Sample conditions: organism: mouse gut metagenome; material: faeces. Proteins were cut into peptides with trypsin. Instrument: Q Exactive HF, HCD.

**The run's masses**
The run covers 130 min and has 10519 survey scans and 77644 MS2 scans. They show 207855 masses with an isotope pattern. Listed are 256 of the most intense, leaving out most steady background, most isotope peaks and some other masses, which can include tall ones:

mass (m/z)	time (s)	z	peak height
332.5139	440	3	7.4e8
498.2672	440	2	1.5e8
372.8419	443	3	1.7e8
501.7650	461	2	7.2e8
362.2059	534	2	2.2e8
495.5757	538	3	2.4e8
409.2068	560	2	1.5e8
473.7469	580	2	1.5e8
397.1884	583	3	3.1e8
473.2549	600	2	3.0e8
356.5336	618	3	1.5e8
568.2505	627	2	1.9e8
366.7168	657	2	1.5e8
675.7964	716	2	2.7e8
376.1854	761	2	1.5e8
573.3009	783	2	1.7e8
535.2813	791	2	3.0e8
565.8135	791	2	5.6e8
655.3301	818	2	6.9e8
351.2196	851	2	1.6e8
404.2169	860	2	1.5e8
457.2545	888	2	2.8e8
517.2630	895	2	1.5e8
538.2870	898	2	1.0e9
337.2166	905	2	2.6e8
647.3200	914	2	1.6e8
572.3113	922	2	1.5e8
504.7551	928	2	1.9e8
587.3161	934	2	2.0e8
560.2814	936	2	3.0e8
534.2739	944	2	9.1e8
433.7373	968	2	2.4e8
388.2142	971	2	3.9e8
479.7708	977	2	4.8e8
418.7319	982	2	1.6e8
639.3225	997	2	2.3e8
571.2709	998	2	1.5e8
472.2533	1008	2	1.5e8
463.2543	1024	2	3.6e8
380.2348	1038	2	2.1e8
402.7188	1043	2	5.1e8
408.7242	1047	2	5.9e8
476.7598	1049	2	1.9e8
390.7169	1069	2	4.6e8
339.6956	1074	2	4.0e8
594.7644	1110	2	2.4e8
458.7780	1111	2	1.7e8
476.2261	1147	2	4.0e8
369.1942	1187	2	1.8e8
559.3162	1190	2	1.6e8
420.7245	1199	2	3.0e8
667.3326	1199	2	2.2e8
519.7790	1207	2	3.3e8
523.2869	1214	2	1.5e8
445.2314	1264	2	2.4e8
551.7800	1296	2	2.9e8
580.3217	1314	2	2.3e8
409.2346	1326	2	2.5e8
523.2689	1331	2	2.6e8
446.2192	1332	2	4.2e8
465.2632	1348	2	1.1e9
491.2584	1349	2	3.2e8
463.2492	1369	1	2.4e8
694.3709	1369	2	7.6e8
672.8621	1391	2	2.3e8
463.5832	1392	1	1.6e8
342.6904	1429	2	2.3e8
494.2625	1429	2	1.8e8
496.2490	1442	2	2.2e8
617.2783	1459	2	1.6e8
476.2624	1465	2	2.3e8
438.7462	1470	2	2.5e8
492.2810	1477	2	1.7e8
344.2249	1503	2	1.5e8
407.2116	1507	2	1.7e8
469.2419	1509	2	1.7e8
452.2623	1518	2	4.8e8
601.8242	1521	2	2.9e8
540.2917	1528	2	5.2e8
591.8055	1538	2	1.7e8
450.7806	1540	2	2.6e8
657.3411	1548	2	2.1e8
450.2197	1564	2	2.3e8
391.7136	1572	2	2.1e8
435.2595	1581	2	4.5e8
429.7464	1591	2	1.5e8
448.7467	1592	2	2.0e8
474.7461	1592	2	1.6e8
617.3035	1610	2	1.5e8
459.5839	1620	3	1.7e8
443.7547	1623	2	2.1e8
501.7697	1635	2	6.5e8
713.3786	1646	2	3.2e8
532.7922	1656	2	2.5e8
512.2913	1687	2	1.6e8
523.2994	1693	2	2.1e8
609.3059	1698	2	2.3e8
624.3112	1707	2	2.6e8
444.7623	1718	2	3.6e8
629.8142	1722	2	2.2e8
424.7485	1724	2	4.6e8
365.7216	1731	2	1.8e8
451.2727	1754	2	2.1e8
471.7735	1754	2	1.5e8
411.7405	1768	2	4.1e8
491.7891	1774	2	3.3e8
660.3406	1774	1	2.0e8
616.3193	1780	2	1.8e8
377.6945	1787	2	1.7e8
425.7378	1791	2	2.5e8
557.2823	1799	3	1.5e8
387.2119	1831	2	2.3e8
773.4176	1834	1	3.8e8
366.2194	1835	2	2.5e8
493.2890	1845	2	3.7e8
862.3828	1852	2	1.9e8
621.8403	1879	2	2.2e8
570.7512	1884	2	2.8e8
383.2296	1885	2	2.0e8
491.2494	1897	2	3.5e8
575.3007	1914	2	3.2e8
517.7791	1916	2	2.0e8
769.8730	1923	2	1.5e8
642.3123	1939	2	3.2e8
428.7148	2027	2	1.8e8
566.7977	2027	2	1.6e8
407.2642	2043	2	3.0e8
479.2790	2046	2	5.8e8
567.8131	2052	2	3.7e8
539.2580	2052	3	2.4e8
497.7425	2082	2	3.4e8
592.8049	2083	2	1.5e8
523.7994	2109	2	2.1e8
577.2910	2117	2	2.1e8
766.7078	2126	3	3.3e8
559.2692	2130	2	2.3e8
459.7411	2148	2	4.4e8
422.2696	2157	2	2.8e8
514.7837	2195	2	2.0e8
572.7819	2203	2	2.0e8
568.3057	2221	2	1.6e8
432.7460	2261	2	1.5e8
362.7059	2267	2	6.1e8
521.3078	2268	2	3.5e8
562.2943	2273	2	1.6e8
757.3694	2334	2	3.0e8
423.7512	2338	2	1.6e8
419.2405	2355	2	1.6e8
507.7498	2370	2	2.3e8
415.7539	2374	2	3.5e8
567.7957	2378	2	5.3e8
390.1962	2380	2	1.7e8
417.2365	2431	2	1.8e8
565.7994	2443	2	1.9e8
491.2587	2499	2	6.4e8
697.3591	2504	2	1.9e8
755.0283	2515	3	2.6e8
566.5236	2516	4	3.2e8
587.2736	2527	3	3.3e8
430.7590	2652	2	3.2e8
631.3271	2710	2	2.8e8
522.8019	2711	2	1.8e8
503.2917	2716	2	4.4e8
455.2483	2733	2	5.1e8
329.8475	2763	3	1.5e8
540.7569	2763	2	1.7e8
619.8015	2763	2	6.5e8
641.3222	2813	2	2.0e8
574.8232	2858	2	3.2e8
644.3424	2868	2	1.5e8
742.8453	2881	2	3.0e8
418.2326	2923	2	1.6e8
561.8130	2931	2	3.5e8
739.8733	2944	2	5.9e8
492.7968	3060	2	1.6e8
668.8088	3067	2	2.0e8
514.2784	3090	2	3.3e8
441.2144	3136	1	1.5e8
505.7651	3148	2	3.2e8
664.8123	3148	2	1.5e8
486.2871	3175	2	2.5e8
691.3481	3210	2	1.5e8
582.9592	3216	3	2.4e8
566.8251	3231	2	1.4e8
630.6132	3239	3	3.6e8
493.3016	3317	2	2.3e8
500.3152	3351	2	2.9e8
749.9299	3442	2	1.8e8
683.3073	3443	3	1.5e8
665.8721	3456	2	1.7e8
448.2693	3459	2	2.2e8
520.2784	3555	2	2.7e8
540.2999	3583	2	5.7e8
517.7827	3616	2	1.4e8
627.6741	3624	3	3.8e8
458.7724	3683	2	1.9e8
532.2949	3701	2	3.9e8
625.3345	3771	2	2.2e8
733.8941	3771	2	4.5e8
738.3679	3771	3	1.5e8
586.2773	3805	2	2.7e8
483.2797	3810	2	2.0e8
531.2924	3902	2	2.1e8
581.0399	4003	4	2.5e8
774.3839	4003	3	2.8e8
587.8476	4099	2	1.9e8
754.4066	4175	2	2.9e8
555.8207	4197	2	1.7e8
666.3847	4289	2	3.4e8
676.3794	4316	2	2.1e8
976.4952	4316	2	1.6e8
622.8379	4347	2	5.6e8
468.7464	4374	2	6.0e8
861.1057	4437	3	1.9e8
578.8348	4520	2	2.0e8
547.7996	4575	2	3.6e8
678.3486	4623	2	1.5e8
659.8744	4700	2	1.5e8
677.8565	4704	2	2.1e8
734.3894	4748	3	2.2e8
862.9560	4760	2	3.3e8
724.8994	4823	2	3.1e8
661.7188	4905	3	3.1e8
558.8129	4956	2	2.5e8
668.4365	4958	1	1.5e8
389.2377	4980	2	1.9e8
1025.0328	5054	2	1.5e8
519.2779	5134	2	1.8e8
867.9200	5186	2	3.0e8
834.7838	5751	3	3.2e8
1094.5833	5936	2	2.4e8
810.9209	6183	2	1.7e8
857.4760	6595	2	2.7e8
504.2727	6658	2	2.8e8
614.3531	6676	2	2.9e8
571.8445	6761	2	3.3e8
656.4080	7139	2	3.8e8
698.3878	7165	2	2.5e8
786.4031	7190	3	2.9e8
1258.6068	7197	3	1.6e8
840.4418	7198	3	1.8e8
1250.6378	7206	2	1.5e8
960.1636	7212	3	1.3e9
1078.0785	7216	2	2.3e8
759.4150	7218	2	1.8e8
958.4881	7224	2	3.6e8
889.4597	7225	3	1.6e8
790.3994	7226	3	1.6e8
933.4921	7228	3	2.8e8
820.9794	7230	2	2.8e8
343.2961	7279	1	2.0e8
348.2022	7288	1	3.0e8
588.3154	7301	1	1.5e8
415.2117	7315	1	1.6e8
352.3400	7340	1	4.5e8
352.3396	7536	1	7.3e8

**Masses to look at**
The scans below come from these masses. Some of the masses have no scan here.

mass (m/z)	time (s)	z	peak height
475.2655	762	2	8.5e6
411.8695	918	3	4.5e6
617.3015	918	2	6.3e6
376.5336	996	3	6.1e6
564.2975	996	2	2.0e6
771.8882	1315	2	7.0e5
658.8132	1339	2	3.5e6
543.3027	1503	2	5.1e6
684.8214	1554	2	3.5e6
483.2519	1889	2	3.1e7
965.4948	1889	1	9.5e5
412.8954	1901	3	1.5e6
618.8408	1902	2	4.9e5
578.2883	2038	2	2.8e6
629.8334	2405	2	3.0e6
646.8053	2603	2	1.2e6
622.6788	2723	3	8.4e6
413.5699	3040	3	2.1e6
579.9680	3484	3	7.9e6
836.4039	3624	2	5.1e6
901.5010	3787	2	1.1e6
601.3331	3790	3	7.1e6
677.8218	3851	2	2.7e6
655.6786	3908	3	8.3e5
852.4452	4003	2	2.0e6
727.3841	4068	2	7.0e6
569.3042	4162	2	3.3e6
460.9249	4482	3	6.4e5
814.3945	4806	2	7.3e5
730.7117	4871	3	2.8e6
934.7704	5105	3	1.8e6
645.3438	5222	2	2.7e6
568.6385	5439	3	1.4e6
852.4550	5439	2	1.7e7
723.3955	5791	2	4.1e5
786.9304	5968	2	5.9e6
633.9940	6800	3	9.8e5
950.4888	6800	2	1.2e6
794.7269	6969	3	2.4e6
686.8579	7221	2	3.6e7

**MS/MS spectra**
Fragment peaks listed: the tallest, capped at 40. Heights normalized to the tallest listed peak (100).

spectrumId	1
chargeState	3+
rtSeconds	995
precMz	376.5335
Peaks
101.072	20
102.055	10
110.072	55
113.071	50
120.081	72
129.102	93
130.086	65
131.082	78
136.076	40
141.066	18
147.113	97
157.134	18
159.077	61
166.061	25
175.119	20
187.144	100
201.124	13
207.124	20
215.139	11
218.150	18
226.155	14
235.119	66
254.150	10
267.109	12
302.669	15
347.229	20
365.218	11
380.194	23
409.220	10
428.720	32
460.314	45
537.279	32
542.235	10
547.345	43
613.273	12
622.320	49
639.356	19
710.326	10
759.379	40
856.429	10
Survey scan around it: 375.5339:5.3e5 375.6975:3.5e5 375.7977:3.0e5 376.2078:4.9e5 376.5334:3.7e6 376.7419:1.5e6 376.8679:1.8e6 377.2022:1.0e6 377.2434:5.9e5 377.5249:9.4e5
Fragment assignments:
101.072: imm Q
102.055: imm E
110.072: imm H
120.081: imm F
129.102: y1-H2O
130.086: y1-NH3
131.082: a2
141.066: b2-H2O
147.113: y1
159.077: b2
187.144: TI-CO internal
201.124: y2-NH3
207.124: PH-CO internal
215.139: TI internal
218.150: y2
235.119: PH internal
254.150: b3-H2O
267.109: HE internal
365.218: y3
380.194: y6++
428.720: y7++
542.235: HEQF internal
622.320: y5
710.326: PHEQFA internal
759.379: y6
856.429: y7
ID: GTIPHEQFAK
Certainty: confident

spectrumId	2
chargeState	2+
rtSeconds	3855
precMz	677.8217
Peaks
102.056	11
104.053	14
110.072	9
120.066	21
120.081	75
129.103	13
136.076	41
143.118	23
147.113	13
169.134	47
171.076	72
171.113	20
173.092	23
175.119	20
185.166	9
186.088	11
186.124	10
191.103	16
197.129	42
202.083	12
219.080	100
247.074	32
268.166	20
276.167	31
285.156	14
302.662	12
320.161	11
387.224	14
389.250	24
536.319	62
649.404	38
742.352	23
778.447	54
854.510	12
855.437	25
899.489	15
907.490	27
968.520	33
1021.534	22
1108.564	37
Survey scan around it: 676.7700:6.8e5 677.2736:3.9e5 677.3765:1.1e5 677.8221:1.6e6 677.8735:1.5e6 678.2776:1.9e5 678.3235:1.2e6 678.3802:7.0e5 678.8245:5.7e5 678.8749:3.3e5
Fragment assignments: none made
ID: no reliable match

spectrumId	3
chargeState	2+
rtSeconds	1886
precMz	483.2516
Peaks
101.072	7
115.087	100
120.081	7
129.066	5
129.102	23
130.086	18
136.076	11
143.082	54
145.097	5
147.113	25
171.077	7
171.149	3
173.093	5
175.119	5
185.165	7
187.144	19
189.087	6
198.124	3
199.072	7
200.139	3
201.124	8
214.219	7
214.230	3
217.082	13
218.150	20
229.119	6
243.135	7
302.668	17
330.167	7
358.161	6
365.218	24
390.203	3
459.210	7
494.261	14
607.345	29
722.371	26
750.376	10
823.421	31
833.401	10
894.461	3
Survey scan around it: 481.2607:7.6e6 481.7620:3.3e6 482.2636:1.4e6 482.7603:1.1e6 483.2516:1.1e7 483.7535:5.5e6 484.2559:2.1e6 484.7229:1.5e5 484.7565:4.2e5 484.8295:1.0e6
Fragment assignments:
115.087: a2
120.081: imm F
129.102: y1-H2O
130.086: y1-NH3
143.082: b2
145.097: AT-CO internal
147.113: y1
173.093: AT internal
189.087: TD-CO internal
199.072: TD-H2O internal
200.139: y2-H2O
201.124: y2-NH3
217.082: TD internal
218.150: y2
229.119: DL internal
243.135: LE internal
330.167: TDL internal
358.161: DLE internal
365.218: y3
390.203: LEF internal
459.210: TDLE internal
494.261: y4
607.345: y5
722.371: y6
823.421: y7
894.461: y8
ID: AATDLEFAK
Certainty: confident

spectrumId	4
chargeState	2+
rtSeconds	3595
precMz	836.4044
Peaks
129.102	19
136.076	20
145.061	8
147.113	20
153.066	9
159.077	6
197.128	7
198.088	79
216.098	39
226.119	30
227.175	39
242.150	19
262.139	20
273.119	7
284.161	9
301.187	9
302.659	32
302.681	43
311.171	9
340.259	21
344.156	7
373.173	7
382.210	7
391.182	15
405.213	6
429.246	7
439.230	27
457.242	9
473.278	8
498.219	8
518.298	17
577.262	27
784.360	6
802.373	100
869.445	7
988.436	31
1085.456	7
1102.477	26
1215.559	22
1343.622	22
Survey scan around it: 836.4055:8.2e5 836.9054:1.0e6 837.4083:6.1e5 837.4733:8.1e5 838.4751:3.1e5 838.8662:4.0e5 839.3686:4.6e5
Fragment assignments:
129.102: y1-H2O
145.061: b2
147.113: y1
159.077: SA internal
198.088: b3-H2O
216.098: b3
226.119: PQ internal
242.150: ALG internal
262.139: y2
311.171: b4-H2O
373.173: y3-H2O
391.182: y3
429.246: a6
439.230: b6-H2O
457.242: b6
577.262: y4
784.360: y6-H2O
802.373: y6
988.436: y8
1085.456: y9-NH3
1102.477: y9
1215.559: y10
1343.622: y12
ID: GSALGALNGEPQWEDK
Certainty: confident

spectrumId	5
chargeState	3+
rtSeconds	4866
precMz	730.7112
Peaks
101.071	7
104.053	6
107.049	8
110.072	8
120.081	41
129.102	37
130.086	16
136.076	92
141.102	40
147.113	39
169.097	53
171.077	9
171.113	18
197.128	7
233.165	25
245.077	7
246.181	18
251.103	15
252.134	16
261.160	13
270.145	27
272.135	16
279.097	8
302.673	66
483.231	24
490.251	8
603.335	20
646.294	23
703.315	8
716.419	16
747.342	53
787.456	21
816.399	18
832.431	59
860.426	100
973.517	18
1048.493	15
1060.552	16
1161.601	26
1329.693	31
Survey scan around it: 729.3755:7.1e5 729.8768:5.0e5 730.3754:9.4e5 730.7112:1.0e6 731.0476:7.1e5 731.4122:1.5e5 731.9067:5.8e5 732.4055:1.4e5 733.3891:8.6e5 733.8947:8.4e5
Fragment assignments:
129.102: y1-H2O
130.086: y1-NH3
136.076: imm Y
141.102: PA-CO internal
147.113: y1
169.097: PA internal
245.077: DE internal
246.181: y2
252.134: PAT-H2O internal
270.145: PAT internal
272.135: b2
483.231: b4
490.251: y4
603.335: y5
646.294: b5
716.419: y6
747.342: b6
787.456: y7
832.431: a7
860.426: b7
973.517: y9
1060.552: y10
1161.601: y11
1329.693: y13
ID: RDPNYTIPATSGEALLDEVK as its M+1 isotope
Certainty: confident

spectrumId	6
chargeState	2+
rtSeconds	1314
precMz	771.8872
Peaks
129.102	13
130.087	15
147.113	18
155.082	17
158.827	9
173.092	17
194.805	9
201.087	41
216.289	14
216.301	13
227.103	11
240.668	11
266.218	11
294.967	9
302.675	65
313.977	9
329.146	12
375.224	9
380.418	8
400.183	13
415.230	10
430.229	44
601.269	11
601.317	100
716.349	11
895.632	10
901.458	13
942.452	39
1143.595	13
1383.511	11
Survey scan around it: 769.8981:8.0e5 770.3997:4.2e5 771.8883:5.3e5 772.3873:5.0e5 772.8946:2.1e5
Fragment assignments:
129.102: y1-H2O
130.087: y1-NH3
147.113: y1
173.092: a2
201.087: b2
227.103: PE internal
329.146: b4
375.224: y3
400.183: b5
601.317: y5
716.349: y6
901.458: y8
942.452: b10
1143.595: y10
ID: AEAGAELGKDPELDK
Certainty: confident

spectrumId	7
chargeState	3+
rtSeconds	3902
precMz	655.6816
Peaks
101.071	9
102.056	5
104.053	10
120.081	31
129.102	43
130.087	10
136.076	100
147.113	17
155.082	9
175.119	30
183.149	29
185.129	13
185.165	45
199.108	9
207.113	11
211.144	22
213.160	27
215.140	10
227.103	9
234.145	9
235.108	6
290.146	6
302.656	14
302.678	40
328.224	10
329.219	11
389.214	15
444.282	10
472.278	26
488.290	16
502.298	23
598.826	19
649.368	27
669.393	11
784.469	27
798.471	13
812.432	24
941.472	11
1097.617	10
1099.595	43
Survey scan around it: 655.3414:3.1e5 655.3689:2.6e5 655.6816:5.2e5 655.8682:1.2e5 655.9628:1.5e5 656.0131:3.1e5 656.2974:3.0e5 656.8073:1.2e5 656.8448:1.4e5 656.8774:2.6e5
Fragment assignments:
101.071: imm Q
102.056: imm E
120.081: imm F
136.076: imm Y
175.119: y1
211.144: b2-NH3
290.146: y2
329.219: b3
389.214: y3
502.298: y4
649.368: y5
669.393: b7
812.432: y6
941.472: y7
ID: KVTPSVGPEQEYFIVDR as its M+1 isotope
Certainty: confident

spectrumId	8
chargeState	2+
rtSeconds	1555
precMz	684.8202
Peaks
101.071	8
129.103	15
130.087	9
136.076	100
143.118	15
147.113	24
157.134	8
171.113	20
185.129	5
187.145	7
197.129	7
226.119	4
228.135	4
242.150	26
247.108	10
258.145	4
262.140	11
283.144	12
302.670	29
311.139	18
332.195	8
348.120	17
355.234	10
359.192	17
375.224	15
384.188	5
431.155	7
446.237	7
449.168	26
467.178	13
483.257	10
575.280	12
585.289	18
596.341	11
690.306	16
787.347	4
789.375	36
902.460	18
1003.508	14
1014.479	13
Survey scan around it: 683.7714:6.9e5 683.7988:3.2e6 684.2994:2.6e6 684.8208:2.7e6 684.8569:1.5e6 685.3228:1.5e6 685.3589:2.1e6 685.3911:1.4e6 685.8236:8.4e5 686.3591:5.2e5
Fragment assignments:
101.071: imm Q
129.103: y1-H2O
130.087: y1-NH3
136.076: imm Y
147.113: y1
258.145: y2-NH3
332.195: y3
348.120: b3-H2O
446.237: y4
449.168: b4-H2O
467.178: b4
575.280: y5
690.306: y6
789.375: y7
902.460: y8
1003.508: y9
ID: DSYTIVDENGQK
Certainty: confident

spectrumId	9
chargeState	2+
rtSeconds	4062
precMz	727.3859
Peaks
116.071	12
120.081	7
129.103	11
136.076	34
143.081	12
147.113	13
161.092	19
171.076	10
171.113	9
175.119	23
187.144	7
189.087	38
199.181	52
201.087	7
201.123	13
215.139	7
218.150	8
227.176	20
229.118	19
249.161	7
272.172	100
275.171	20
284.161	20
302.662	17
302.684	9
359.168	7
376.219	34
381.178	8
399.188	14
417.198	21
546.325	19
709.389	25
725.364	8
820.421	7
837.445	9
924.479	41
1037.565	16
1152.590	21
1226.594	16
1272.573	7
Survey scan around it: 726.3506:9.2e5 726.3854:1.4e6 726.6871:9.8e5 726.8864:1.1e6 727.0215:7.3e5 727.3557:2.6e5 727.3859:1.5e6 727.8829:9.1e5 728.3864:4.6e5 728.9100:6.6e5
Fragment assignments:
129.103: y1-H2O
136.076: imm Y
147.113: y1
161.092: a2
171.076: b2-H2O
171.113: GI internal
187.144: TI-CO internal
189.087: b2
201.123: y2-NH3
215.139: TI internal
218.150: y2
229.118: ID internal
275.171: y3
284.161: b3-H2O
376.219: y4
399.188: b4-H2O
417.198: b4
546.325: y6
709.389: y7
820.421: y8-NH3
837.445: y8
924.479: y9
1037.565: y10
1152.590: y11
ID: STIDLSQYGITGAK
Certainty: confident

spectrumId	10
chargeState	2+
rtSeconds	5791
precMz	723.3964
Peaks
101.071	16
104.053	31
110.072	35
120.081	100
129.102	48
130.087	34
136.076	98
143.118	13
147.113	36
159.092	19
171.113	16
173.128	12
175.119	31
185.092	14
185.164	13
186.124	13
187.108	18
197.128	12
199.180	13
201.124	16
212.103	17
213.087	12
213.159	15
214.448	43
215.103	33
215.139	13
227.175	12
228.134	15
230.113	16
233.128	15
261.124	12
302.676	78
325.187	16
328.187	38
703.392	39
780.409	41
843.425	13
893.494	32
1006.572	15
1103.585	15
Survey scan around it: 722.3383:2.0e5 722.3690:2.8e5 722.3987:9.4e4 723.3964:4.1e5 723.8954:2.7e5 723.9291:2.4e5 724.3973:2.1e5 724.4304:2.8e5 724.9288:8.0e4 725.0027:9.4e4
Fragment assignments:
101.071: a1
104.053: imm M
175.119: y1
212.103: b2-H2O
213.087: b2-NH3
230.113: b2
325.187: b3-H2O
703.392: y7
1103.585: y11
ID: QTIADTLGIGGIMR
Certainty: fairly confident

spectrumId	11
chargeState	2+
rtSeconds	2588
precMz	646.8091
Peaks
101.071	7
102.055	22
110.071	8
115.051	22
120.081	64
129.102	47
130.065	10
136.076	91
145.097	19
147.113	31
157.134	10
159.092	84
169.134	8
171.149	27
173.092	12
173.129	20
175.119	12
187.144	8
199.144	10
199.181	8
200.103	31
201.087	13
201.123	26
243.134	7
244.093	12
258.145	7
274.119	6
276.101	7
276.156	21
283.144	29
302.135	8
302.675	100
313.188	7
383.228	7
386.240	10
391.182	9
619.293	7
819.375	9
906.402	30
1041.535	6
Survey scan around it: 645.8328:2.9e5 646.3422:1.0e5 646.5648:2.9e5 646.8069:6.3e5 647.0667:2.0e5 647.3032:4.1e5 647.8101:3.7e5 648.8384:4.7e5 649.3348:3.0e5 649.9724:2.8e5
Fragment assignments:
102.055: imm E
129.102: y1-H2O
147.113: y1
159.092: imm W
173.129: a2
201.123: b2
258.145: y2-H2O
276.156: y2
391.182: y3
619.293: y5
819.375: y7
906.402: y8
ID: LSWSAEEVDEK
Certainty: confident

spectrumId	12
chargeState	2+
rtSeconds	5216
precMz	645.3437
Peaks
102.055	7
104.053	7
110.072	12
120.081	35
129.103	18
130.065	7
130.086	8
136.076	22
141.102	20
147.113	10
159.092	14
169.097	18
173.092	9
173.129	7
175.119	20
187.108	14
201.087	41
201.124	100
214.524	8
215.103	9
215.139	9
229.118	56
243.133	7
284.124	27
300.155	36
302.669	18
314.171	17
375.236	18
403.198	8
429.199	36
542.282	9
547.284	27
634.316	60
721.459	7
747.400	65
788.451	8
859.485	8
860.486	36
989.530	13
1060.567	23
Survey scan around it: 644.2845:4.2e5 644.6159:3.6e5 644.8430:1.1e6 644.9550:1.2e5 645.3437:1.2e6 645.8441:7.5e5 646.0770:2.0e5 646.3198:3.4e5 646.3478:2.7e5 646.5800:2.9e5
Fragment assignments:
102.055: imm E
173.092: AE-CO internal
175.119: y1
187.108: DV-CO internal
201.087: AE internal
201.124: a2
215.103: DV internal
215.139: EI-CO internal
229.118: b2
243.133: EI internal
300.155: b3
314.171: IAE internal
375.236: y3
429.199: b4
542.282: b5
547.284: y5
634.316: y6
747.400: y7
860.486: y8
989.530: y9
1060.567: y10
ID: DIAEILSGDVTR as its M+1 isotope
Certainty: confident

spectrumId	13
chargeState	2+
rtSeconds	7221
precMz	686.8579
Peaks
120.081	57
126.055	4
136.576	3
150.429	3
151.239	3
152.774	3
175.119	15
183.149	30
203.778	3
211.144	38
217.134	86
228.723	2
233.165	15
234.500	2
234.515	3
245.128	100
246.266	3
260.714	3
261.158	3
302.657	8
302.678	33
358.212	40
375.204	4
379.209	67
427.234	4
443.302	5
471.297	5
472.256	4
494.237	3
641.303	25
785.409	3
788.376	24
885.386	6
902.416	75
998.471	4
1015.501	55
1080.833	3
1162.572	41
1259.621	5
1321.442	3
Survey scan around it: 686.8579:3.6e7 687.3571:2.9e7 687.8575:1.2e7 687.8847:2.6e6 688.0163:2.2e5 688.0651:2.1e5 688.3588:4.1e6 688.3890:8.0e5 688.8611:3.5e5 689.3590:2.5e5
Fragment assignments:
120.081: imm F
175.119: y1
183.149: a2
211.144: b2
217.134: PF-CO internal
233.165: FL-CO internal
245.128: PF internal
261.158: FL internal
358.212: b3
375.204: FLN internal
379.209: y3
443.302: a4
471.297: b4
472.256: PFLN internal
494.237: y4
641.303: y5
788.376: y6
885.386: y7-NH3
902.416: y7
998.471: y8-NH3
1015.501: y8
1162.572: y9
1259.621: y10
ID: IPFLNFFDGFR
Certainty: confident

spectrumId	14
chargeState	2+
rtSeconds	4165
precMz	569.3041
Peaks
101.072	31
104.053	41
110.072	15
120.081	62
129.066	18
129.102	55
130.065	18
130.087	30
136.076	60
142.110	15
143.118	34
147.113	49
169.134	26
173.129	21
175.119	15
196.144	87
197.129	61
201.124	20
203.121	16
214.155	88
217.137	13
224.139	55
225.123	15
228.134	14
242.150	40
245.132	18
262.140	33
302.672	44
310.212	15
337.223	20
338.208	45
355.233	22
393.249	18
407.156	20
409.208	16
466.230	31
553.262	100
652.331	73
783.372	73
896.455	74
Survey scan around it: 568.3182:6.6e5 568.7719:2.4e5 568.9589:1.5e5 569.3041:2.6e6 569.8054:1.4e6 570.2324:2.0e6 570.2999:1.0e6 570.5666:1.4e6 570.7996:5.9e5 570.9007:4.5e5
Fragment assignments:
101.072: a1
104.053: imm M
120.081: imm F
129.102: y1-H2O
130.087: y1-NH3
147.113: y1
214.155: a2
217.137: LM-CO internal
224.139: b2-H2O
225.123: b2-NH3
242.150: b2
245.132: LM internal
262.140: y2
337.223: b3-H2O
338.208: b3-NH3
355.233: b3
407.156: SGFD internal
409.208: y3
466.230: y4
553.262: y5
652.331: y6
783.372: y7
896.455: y8
ID: QLLMVSGFDK
Certainty: confident

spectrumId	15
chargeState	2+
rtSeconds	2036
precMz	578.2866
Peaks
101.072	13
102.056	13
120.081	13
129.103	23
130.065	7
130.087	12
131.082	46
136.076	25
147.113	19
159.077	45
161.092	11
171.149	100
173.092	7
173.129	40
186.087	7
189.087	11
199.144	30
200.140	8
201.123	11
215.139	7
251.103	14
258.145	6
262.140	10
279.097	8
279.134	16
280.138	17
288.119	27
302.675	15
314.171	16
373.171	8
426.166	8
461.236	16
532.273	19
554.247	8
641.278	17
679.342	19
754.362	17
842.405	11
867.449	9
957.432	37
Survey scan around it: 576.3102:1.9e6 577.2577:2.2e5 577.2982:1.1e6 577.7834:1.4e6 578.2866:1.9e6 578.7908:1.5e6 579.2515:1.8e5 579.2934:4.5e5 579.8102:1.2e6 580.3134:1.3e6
Fragment assignments:
102.056: imm E
129.103: y1-H2O
130.087: y1-NH3
131.082: a2
136.076: imm Y
147.113: y1
159.077: b2
262.140: y2
288.119: b3
314.171: AEI internal
373.171: y3-H2O
554.247: y4
641.278: y5
754.362: y6
867.449: y7
ID: SAEILSYEDK as its M+1 isotope
Certainty: confident

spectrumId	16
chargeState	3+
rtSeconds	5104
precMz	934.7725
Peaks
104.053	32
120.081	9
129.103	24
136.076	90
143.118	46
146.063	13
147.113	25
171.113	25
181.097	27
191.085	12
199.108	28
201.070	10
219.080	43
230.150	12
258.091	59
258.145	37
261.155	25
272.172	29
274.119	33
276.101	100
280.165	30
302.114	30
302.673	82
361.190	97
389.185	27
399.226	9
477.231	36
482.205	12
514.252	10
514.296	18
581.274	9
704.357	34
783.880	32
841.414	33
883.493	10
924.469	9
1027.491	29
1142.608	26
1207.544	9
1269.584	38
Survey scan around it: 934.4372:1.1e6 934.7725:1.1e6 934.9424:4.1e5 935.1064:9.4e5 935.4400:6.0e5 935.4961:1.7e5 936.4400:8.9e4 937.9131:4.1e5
Fragment assignments:
104.053: imm M
129.103: y1-H2O
136.076: imm Y
143.118: GI-CO internal
147.113: y1
171.113: GI internal
191.085: a2
201.070: b2-H2O
219.080: b2
258.091: b3-H2O
258.145: SGI internal
261.155: y2
276.101: b3
361.190: a4
389.185: b4
477.231: y4
514.252: y8++
704.357: y6
841.414: y7
1027.491: y8
ID: MSGIYGEGTNLSSNSYLWHNLSENK as its M+1 isotope
Certainty: leaning
Also possible: MSGIYGEGTN(deam)LSSNSYLWHNLSENK (doubtful); MSGIYGEGTNLSSN(deam)SYLWHNLSENK (doubtful)
The 1 Da shift has two readings: isotope or deamidation.

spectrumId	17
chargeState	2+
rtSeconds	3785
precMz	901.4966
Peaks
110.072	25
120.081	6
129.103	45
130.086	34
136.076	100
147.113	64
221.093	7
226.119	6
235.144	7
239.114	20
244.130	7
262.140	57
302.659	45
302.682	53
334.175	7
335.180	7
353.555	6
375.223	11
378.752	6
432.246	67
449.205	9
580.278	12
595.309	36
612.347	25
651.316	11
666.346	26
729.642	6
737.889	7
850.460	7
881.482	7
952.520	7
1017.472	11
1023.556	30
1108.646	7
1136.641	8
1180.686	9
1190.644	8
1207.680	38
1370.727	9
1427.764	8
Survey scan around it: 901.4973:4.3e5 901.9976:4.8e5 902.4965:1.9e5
Fragment assignments:
129.103: y1-H2O
130.086: y1-NH3
136.076: imm Y
147.113: y1
221.093: YG internal
244.130: y2-H2O
262.140: y2
334.175: YGL internal
375.223: y3
432.246: y4
449.205: YGLD internal
595.309: y5
612.347: b5
666.346: y6
850.460: y8
881.482: b8
952.520: b9
1023.556: b10
1108.646: a11
1136.641: b11
1190.644: y12
1207.680: b12
1427.764: b14
ID: RIVNEPTAAALAYGLDK
Certainty: confident

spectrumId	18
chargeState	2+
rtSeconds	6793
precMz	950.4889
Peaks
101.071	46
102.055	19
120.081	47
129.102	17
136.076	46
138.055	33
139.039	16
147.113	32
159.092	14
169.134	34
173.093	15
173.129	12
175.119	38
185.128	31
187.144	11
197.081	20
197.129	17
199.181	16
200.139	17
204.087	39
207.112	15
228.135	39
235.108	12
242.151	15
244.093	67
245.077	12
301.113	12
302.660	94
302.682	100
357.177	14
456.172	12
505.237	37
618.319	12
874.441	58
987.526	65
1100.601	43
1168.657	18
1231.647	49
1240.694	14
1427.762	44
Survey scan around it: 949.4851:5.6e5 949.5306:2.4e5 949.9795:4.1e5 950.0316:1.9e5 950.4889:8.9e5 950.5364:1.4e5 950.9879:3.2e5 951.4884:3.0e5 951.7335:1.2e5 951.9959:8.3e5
Fragment assignments:
101.071: imm Q
102.055: imm E
173.093: b2
175.119: y1
301.113: GEN internal
456.172: b5-NH3
505.237: y4
618.319: y5
874.441: y7
987.526: y8
1100.601: y9
1231.647: y10
1427.762: y12
ID: ATGENPVMLLQQLSNER
Certainty: confident

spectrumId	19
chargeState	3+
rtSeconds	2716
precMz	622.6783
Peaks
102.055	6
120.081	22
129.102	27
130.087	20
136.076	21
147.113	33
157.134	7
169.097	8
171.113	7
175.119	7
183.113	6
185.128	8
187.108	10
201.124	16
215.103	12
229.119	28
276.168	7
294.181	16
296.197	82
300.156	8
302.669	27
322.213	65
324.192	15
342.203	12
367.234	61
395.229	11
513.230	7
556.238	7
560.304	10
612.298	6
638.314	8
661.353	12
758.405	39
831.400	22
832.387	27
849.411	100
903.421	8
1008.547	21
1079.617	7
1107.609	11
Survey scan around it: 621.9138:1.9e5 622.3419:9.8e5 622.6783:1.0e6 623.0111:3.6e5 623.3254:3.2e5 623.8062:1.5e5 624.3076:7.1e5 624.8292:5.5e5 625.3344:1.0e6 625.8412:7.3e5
Fragment assignments:
102.055: imm E
129.102: y1-H2O
130.087: y1-NH3
147.113: y1
187.108: a2
215.103: b2
513.230: PTGEQ internal
560.304: y5
612.298: PTGEQV internal
661.353: y6
758.405: y7
1008.547: b9
1079.617: a10
1107.609: b10
ID: VDNLERPIAVPTGEQVK as its M+1 isotope
Certainty: fairly confident

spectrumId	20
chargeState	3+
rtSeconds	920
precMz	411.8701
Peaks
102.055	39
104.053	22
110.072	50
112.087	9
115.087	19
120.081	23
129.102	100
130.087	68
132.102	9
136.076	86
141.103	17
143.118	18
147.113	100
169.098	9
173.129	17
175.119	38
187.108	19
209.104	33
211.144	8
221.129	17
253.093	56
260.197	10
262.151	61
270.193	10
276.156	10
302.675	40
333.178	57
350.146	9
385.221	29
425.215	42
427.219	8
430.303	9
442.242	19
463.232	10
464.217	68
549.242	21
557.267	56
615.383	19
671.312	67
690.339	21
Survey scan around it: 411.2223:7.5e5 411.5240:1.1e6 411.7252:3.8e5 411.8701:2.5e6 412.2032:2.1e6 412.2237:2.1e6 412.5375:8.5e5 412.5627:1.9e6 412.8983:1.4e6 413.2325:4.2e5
Fragment assignments:
102.055: imm E
104.053: imm M
112.087: imm R-NH3
129.102: y1-H2O
130.087: y1-NH3
147.113: y1
270.193: b2
276.156: y2
333.178: y3
385.221: b3
425.215: b4-NH3
442.242: b4
464.217: y4
557.267: b5
671.312: b6
ID: RLDGDNVMGEK
Certainty: confident

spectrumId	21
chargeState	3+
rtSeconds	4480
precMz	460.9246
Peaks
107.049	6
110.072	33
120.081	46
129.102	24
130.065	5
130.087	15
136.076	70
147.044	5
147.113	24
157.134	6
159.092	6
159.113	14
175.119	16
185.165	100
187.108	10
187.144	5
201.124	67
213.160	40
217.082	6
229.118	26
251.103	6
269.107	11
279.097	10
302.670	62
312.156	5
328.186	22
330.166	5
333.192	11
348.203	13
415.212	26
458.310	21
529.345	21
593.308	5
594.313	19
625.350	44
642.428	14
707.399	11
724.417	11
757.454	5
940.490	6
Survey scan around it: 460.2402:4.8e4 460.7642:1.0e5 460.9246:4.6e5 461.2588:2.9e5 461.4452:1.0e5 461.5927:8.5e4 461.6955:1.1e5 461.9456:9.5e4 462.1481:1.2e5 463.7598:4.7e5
Fragment assignments:
110.072: imm H
129.102: y1-H2O
130.087: y1-NH3
147.113: y1
185.165: a2
213.160: b2
312.156: DVP internal
328.186: b3
330.166: DLT internal
348.203: PLH internal
415.212: y3
625.350: y5
724.417: y6
940.490: y8
ID: VIDLTDVPLHMK
Certainty: confident

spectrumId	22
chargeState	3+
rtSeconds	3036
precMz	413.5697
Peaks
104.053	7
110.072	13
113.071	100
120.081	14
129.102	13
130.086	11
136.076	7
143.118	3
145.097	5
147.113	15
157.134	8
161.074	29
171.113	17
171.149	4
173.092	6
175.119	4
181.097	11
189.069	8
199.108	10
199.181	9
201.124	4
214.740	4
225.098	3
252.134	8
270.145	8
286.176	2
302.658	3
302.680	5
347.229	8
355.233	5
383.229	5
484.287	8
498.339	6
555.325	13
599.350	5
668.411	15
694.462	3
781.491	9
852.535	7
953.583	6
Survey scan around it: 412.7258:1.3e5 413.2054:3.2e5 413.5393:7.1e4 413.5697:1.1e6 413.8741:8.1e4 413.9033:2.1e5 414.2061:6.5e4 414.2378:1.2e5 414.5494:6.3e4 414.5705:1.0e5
Fragment assignments:
104.053: imm M
110.072: imm H
129.102: y1-H2O
130.086: y1-NH3
147.113: y1
161.074: a2
189.069: b2
252.134: PTA-H2O internal
270.145: PTA internal
286.176: TAI internal
347.229: y3
383.229: PTAI internal
484.287: y4
555.325: y5
668.411: y6
781.491: y7
852.535: y8
953.583: y9
ID: GMPTAIIAHTVK
Certainty: confident

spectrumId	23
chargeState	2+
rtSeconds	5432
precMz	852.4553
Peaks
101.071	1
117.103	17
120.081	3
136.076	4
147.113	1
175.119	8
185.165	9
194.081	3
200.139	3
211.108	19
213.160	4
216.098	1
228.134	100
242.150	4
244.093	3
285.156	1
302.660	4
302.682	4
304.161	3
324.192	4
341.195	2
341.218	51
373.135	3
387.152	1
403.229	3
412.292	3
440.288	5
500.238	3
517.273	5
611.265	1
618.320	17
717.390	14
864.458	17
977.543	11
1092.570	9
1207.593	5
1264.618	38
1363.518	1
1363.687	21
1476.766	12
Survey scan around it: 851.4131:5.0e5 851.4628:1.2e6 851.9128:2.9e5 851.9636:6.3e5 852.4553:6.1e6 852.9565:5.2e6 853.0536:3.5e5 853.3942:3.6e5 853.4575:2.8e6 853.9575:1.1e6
Fragment assignments:
101.071: imm Q
120.081: imm F
175.119: y1
185.165: LV-CO internal
200.139: a2
211.108: b2-NH3
213.160: LV internal
216.098: TN internal
228.134: b2
242.150: QL internal
304.161: y2
324.192: b3-NH3
341.218: b3
387.152: VGDD internal
403.229: y3
412.292: a4
440.288: b4
517.273: y4
618.320: y5
717.390: y6
864.458: y7
977.543: y8
1092.570: y9
1207.593: y10
1264.618: y11
1363.687: y12
1476.766: y13
ID: VQLVGDDLFVTNVER
Certainty: confident

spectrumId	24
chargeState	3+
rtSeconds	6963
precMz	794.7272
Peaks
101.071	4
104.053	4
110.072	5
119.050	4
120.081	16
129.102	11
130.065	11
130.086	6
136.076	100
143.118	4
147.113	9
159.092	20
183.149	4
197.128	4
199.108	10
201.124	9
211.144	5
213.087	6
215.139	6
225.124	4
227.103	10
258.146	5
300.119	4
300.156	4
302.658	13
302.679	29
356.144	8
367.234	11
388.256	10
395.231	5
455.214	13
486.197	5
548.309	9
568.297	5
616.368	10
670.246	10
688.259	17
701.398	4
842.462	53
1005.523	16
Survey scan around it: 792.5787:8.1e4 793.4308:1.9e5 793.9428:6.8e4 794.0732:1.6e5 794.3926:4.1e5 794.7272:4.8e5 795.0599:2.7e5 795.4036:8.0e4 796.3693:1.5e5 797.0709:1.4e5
Fragment assignments:
101.071: imm Q
129.102: y1-H2O
130.086: y1-NH3
136.076: imm Y
147.113: y1
159.092: imm W
199.108: PE-CO internal
213.087: PD internal
215.139: a2
225.124: b2-H2O
227.103: PE internal
258.146: y2-NH3
300.119: PDS internal
300.156: b3
356.144: PEE internal
388.256: y3
395.231: b4-H2O
455.214: PEEV internal
486.197: PDSW internal
568.297: PEEVI internal
616.368: y5
688.259: PDSWSD internal
842.462: y7
1005.523: y8
ID: ELGLYPDSWSDIYPEEVIQK as its M+1 isotope
Certainty: fairly confident

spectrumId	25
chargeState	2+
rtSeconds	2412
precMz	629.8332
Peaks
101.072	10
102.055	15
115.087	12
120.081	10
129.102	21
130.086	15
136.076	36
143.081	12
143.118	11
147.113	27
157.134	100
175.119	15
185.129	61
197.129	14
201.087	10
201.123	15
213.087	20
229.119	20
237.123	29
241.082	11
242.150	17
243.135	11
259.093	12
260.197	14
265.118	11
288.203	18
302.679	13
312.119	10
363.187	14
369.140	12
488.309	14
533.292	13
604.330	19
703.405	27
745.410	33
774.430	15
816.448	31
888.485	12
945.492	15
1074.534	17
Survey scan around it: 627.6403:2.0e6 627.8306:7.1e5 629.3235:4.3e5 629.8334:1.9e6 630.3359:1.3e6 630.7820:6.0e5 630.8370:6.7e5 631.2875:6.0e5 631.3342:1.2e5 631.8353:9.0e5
Fragment assignments:
102.055: imm E
129.102: y1-H2O
130.086: y1-NH3
147.113: y1
157.134: a2
185.129: b2
201.087: EA internal
201.123: EV-CO internal
229.119: EV internal
241.082: EE-H2O internal
243.135: LE internal
259.093: EE internal
260.197: y2
488.309: y4
745.410: y7
816.448: y8
945.492: y9
1074.534: y10
ID: ALEEAGAEVELK
Certainty: confident

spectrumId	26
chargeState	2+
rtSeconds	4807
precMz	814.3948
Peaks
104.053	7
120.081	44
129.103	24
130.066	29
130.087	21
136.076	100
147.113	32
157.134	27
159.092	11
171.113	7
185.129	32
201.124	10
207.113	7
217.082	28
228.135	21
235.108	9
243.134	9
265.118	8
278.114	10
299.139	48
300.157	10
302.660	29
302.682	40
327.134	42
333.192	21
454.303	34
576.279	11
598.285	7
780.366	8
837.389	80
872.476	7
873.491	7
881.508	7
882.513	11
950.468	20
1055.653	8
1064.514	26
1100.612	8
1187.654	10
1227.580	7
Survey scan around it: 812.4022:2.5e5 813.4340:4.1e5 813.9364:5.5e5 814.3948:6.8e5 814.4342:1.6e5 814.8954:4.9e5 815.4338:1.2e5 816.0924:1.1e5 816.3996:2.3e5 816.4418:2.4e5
Fragment assignments:
120.081: imm F
129.103: y1-H2O
130.087: y1-NH3
136.076: imm Y
147.113: y1
159.092: imm W
171.113: b2
228.135: NI internal
265.118: TY internal
278.114: YN internal
300.157: b3
333.192: y2
576.279: y4
780.366: y6
837.389: y7
950.468: y8
1064.514: y9
1227.580: y10
ID: VAETYNIGGFNEWK
Certainty: confident

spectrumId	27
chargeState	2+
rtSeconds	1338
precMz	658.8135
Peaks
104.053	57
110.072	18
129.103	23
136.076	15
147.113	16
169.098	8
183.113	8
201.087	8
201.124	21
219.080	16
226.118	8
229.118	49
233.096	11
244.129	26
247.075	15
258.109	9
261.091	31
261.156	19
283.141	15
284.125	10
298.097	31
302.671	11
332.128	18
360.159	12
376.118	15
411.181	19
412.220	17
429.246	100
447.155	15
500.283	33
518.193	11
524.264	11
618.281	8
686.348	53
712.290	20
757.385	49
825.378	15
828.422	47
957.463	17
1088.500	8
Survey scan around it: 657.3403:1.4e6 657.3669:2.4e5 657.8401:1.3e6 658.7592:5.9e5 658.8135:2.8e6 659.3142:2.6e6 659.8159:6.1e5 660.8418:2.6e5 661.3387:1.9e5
Fragment assignments:
104.053: imm M
129.103: y1-H2O
147.113: y1
169.098: AP internal
201.087: EA internal
201.124: a2
219.080: DM-CO internal
229.118: b2
233.096: ME-CO internal
244.129: y2-NH3
247.075: DM internal
258.109: AGE internal
261.091: ME internal
261.156: y2
283.141: PAN internal
332.128: MEA internal
360.159: b3
376.118: DME internal
412.220: y4-NH3
429.246: y4
447.155: DMEA internal
500.283: y5
686.348: y7
757.385: y8
828.422: y9
957.463: y10
1088.500: y11
ID: IDMEAAGEAPANK
Certainty: confident

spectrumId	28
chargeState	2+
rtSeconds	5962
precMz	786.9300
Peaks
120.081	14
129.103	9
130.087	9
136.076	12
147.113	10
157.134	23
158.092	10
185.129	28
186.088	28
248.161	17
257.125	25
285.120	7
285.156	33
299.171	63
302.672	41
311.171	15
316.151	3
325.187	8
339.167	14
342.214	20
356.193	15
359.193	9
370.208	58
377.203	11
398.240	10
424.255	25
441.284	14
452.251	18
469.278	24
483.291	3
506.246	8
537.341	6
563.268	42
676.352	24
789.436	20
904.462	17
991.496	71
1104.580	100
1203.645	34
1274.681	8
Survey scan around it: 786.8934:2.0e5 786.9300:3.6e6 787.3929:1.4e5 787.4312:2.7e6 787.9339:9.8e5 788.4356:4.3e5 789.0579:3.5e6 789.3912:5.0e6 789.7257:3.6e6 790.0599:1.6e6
Fragment assignments:
129.103: y1-H2O
130.087: y1-NH3
147.113: y1
157.134: a2
158.092: AN-CO internal
185.129: b2
186.088: AN internal
248.161: y2
257.125: ANA internal
285.156: NAV internal
299.171: b3
316.151: LSD internal
342.214: a4
356.193: ANAV internal
359.193: y3-H2O
370.208: b4
377.203: y3
398.240: NAVL internal
441.284: a5
452.251: b5-NH3
469.278: b5
506.246: y4
563.268: y5
676.352: y6
789.436: y7
904.462: y8
991.496: y9
1104.580: y10
1203.645: y11
1274.681: y12
ID: LANAVLSDILGEETK
Certainty: confident

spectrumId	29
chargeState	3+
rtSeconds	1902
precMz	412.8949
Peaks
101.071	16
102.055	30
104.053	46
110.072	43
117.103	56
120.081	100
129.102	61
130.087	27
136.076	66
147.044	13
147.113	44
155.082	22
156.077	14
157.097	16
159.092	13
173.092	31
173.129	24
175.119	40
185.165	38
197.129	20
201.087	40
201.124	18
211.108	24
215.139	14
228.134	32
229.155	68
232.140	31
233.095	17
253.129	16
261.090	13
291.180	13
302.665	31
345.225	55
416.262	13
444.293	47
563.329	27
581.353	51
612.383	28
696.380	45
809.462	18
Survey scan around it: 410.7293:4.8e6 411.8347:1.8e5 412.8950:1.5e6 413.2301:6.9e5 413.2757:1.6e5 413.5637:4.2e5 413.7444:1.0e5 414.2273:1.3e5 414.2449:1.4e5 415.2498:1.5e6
Fragment assignments:
101.071: imm Q
102.055: imm E
110.072: imm H
175.119: y1
211.108: b2-NH3
228.134: b2
232.140: y2
291.180: y5++
345.225: y3
444.293: y4
581.353: y5
696.380: y6
809.462: y7
ID: VQAEIDHVIGR
Certainty: confident

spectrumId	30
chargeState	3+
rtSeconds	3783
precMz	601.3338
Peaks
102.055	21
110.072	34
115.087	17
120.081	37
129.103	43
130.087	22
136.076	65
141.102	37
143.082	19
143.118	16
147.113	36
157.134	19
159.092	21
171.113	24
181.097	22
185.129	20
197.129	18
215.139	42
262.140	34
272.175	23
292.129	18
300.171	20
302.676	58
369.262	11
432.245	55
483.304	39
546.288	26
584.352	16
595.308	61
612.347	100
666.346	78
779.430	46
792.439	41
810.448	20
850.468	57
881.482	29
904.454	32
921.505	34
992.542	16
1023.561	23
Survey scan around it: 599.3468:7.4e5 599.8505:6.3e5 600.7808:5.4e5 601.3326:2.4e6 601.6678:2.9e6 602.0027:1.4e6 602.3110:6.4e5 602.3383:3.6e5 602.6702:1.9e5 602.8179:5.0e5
The same neutral mass as scan 17, in a different charge state and at about the same time. The peaks in common include that scan's b8, b10, y1, y2, y4, y5, y6 and y8.
Fragment assignments:
102.055: imm E
115.087: AA-CO internal
129.103: y1-H2O
130.087: y1-NH3
136.076: imm Y
143.082: AA internal
143.118: GL-CO internal
147.113: y1
157.134: AL-CO internal
171.113: GL internal
185.129: AL internal
262.140: y2
292.129: AYG internal
369.262: b3
432.245: y4
483.304: b4
584.352: a5
595.308: y5
612.347: b5
666.346: y6
779.430: y7
792.439: b7-H2O
810.448: b7
850.468: y8
881.482: b8
921.505: y9
992.542: y10
1023.561: b10
ID: RIVNEPTAAALAYGLDK
Certainty: confident

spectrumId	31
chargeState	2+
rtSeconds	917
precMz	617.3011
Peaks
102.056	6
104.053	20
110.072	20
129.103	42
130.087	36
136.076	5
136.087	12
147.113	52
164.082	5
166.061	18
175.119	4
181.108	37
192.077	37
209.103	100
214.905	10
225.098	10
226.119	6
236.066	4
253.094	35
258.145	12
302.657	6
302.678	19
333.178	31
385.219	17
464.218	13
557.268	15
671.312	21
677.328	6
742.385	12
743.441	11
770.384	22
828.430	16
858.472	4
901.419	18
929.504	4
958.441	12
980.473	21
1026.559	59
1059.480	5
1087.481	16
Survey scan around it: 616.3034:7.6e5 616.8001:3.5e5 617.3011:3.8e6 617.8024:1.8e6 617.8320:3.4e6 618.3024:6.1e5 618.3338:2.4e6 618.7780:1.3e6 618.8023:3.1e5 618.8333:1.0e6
Same neutral mass as scan 20, at another charge and at about the same time. Shared peaks include scan 20's b3, b5, b6, y1, y3 and y4.
Fragment assignments:
102.056: imm E
104.053: imm M
129.103: y1-H2O
130.087: y1-NH3
147.113: y1
258.145: y2-H2O
333.178: y3
385.219: b3
464.218: y4
557.268: b5
671.312: b6
677.328: y6
742.385: a7
770.384: b7
901.419: b8
958.441: b9
1059.480: y10-H2O
1087.481: b10
ID: RLDGDNVMGEK
Certainty: confident
Likely co-fragmented peptide: AHPADGAGQGLIK (2+), giving b2 209.103, y8 743.441, y9 858.472, y10 929.504, y11 1026.559

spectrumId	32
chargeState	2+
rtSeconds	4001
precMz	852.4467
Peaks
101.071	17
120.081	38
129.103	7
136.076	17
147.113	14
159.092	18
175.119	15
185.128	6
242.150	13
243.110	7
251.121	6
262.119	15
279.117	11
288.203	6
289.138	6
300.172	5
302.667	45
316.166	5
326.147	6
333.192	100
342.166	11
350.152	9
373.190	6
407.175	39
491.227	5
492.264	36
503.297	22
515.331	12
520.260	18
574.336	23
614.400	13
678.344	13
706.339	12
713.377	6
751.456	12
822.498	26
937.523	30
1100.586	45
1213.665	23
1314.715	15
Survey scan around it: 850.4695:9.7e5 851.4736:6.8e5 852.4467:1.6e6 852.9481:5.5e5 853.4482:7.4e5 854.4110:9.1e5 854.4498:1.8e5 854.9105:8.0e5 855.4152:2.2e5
Fragment assignments:
101.071: imm Q
120.081: imm F
136.076: imm Y
175.119: y1
262.119: b2
288.203: y2
491.227: b4
515.331: y4
614.400: y5
713.377: y12-NH3++
751.456: y6
822.498: y7
937.523: y8
1100.586: y9
1213.665: y10
1314.715: y11
ID: FNQTLYDAHVNLLR
Certainty: confident

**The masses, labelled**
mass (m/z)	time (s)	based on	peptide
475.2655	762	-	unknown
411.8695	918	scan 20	RLDGDNVMGEK
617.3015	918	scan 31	RLDGDNVMGEK
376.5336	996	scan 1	GTIPHEQFAK
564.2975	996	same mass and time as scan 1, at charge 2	GTIPHEQFAK
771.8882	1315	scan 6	AEAGAELGKDPELDK
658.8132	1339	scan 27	IDMEAAGEAPANK
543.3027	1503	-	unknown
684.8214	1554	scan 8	DSYTIVDENGQK
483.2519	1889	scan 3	AATDLEFAK
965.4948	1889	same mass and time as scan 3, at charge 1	AATDLEFAK
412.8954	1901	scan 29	VQAEIDHVIGR
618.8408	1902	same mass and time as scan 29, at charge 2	VQAEIDHVIGR
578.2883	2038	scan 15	SAEILSYEDK as its M+1 isotope
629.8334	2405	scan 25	ALEEAGAEVELK
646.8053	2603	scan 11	LSWSAEEVDEK
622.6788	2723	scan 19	VDNLERPIAVPTGEQVK as its M+1 isotope
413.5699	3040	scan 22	GMPTAIIAHTVK
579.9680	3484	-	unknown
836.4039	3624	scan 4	GSALGALNGEPQWEDK
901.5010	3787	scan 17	RIVNEPTAAALAYGLDK
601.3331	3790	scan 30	RIVNEPTAAALAYGLDK
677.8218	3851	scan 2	unknown
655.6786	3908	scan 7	KVTPSVGPEQEYFIVDR as its M+1 isotope
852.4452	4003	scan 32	FNQTLYDAHVNLLR
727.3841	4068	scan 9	STIDLSQYGITGAK
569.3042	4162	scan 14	QLLMVSGFDK
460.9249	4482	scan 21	VIDLTDVPLHMK
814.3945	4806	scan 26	VAETYNIGGFNEWK
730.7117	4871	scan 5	RDPNYTIPATSGEALLDEVK as its M+1 isotope
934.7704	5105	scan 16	MSGIYGEGTNLSSNSYLWHNLSENK as its M+1 isotope (uncertain)
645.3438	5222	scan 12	DIAEILSGDVTR as its M+1 isotope
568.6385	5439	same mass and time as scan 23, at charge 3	VQLVGDDLFVTNVER
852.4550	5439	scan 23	VQLVGDDLFVTNVER
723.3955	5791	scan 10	QTIADTLGIGGIMR
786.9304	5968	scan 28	LANAVLSDILGEETK
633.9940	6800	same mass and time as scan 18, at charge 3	ATGENPVMLLQQLSNER
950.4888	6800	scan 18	ATGENPVMLLQQLSNER
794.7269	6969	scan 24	ELGLYPDSWSDIYPEEVIQK as its M+1 isotope
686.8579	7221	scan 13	IPFLNFFDGFR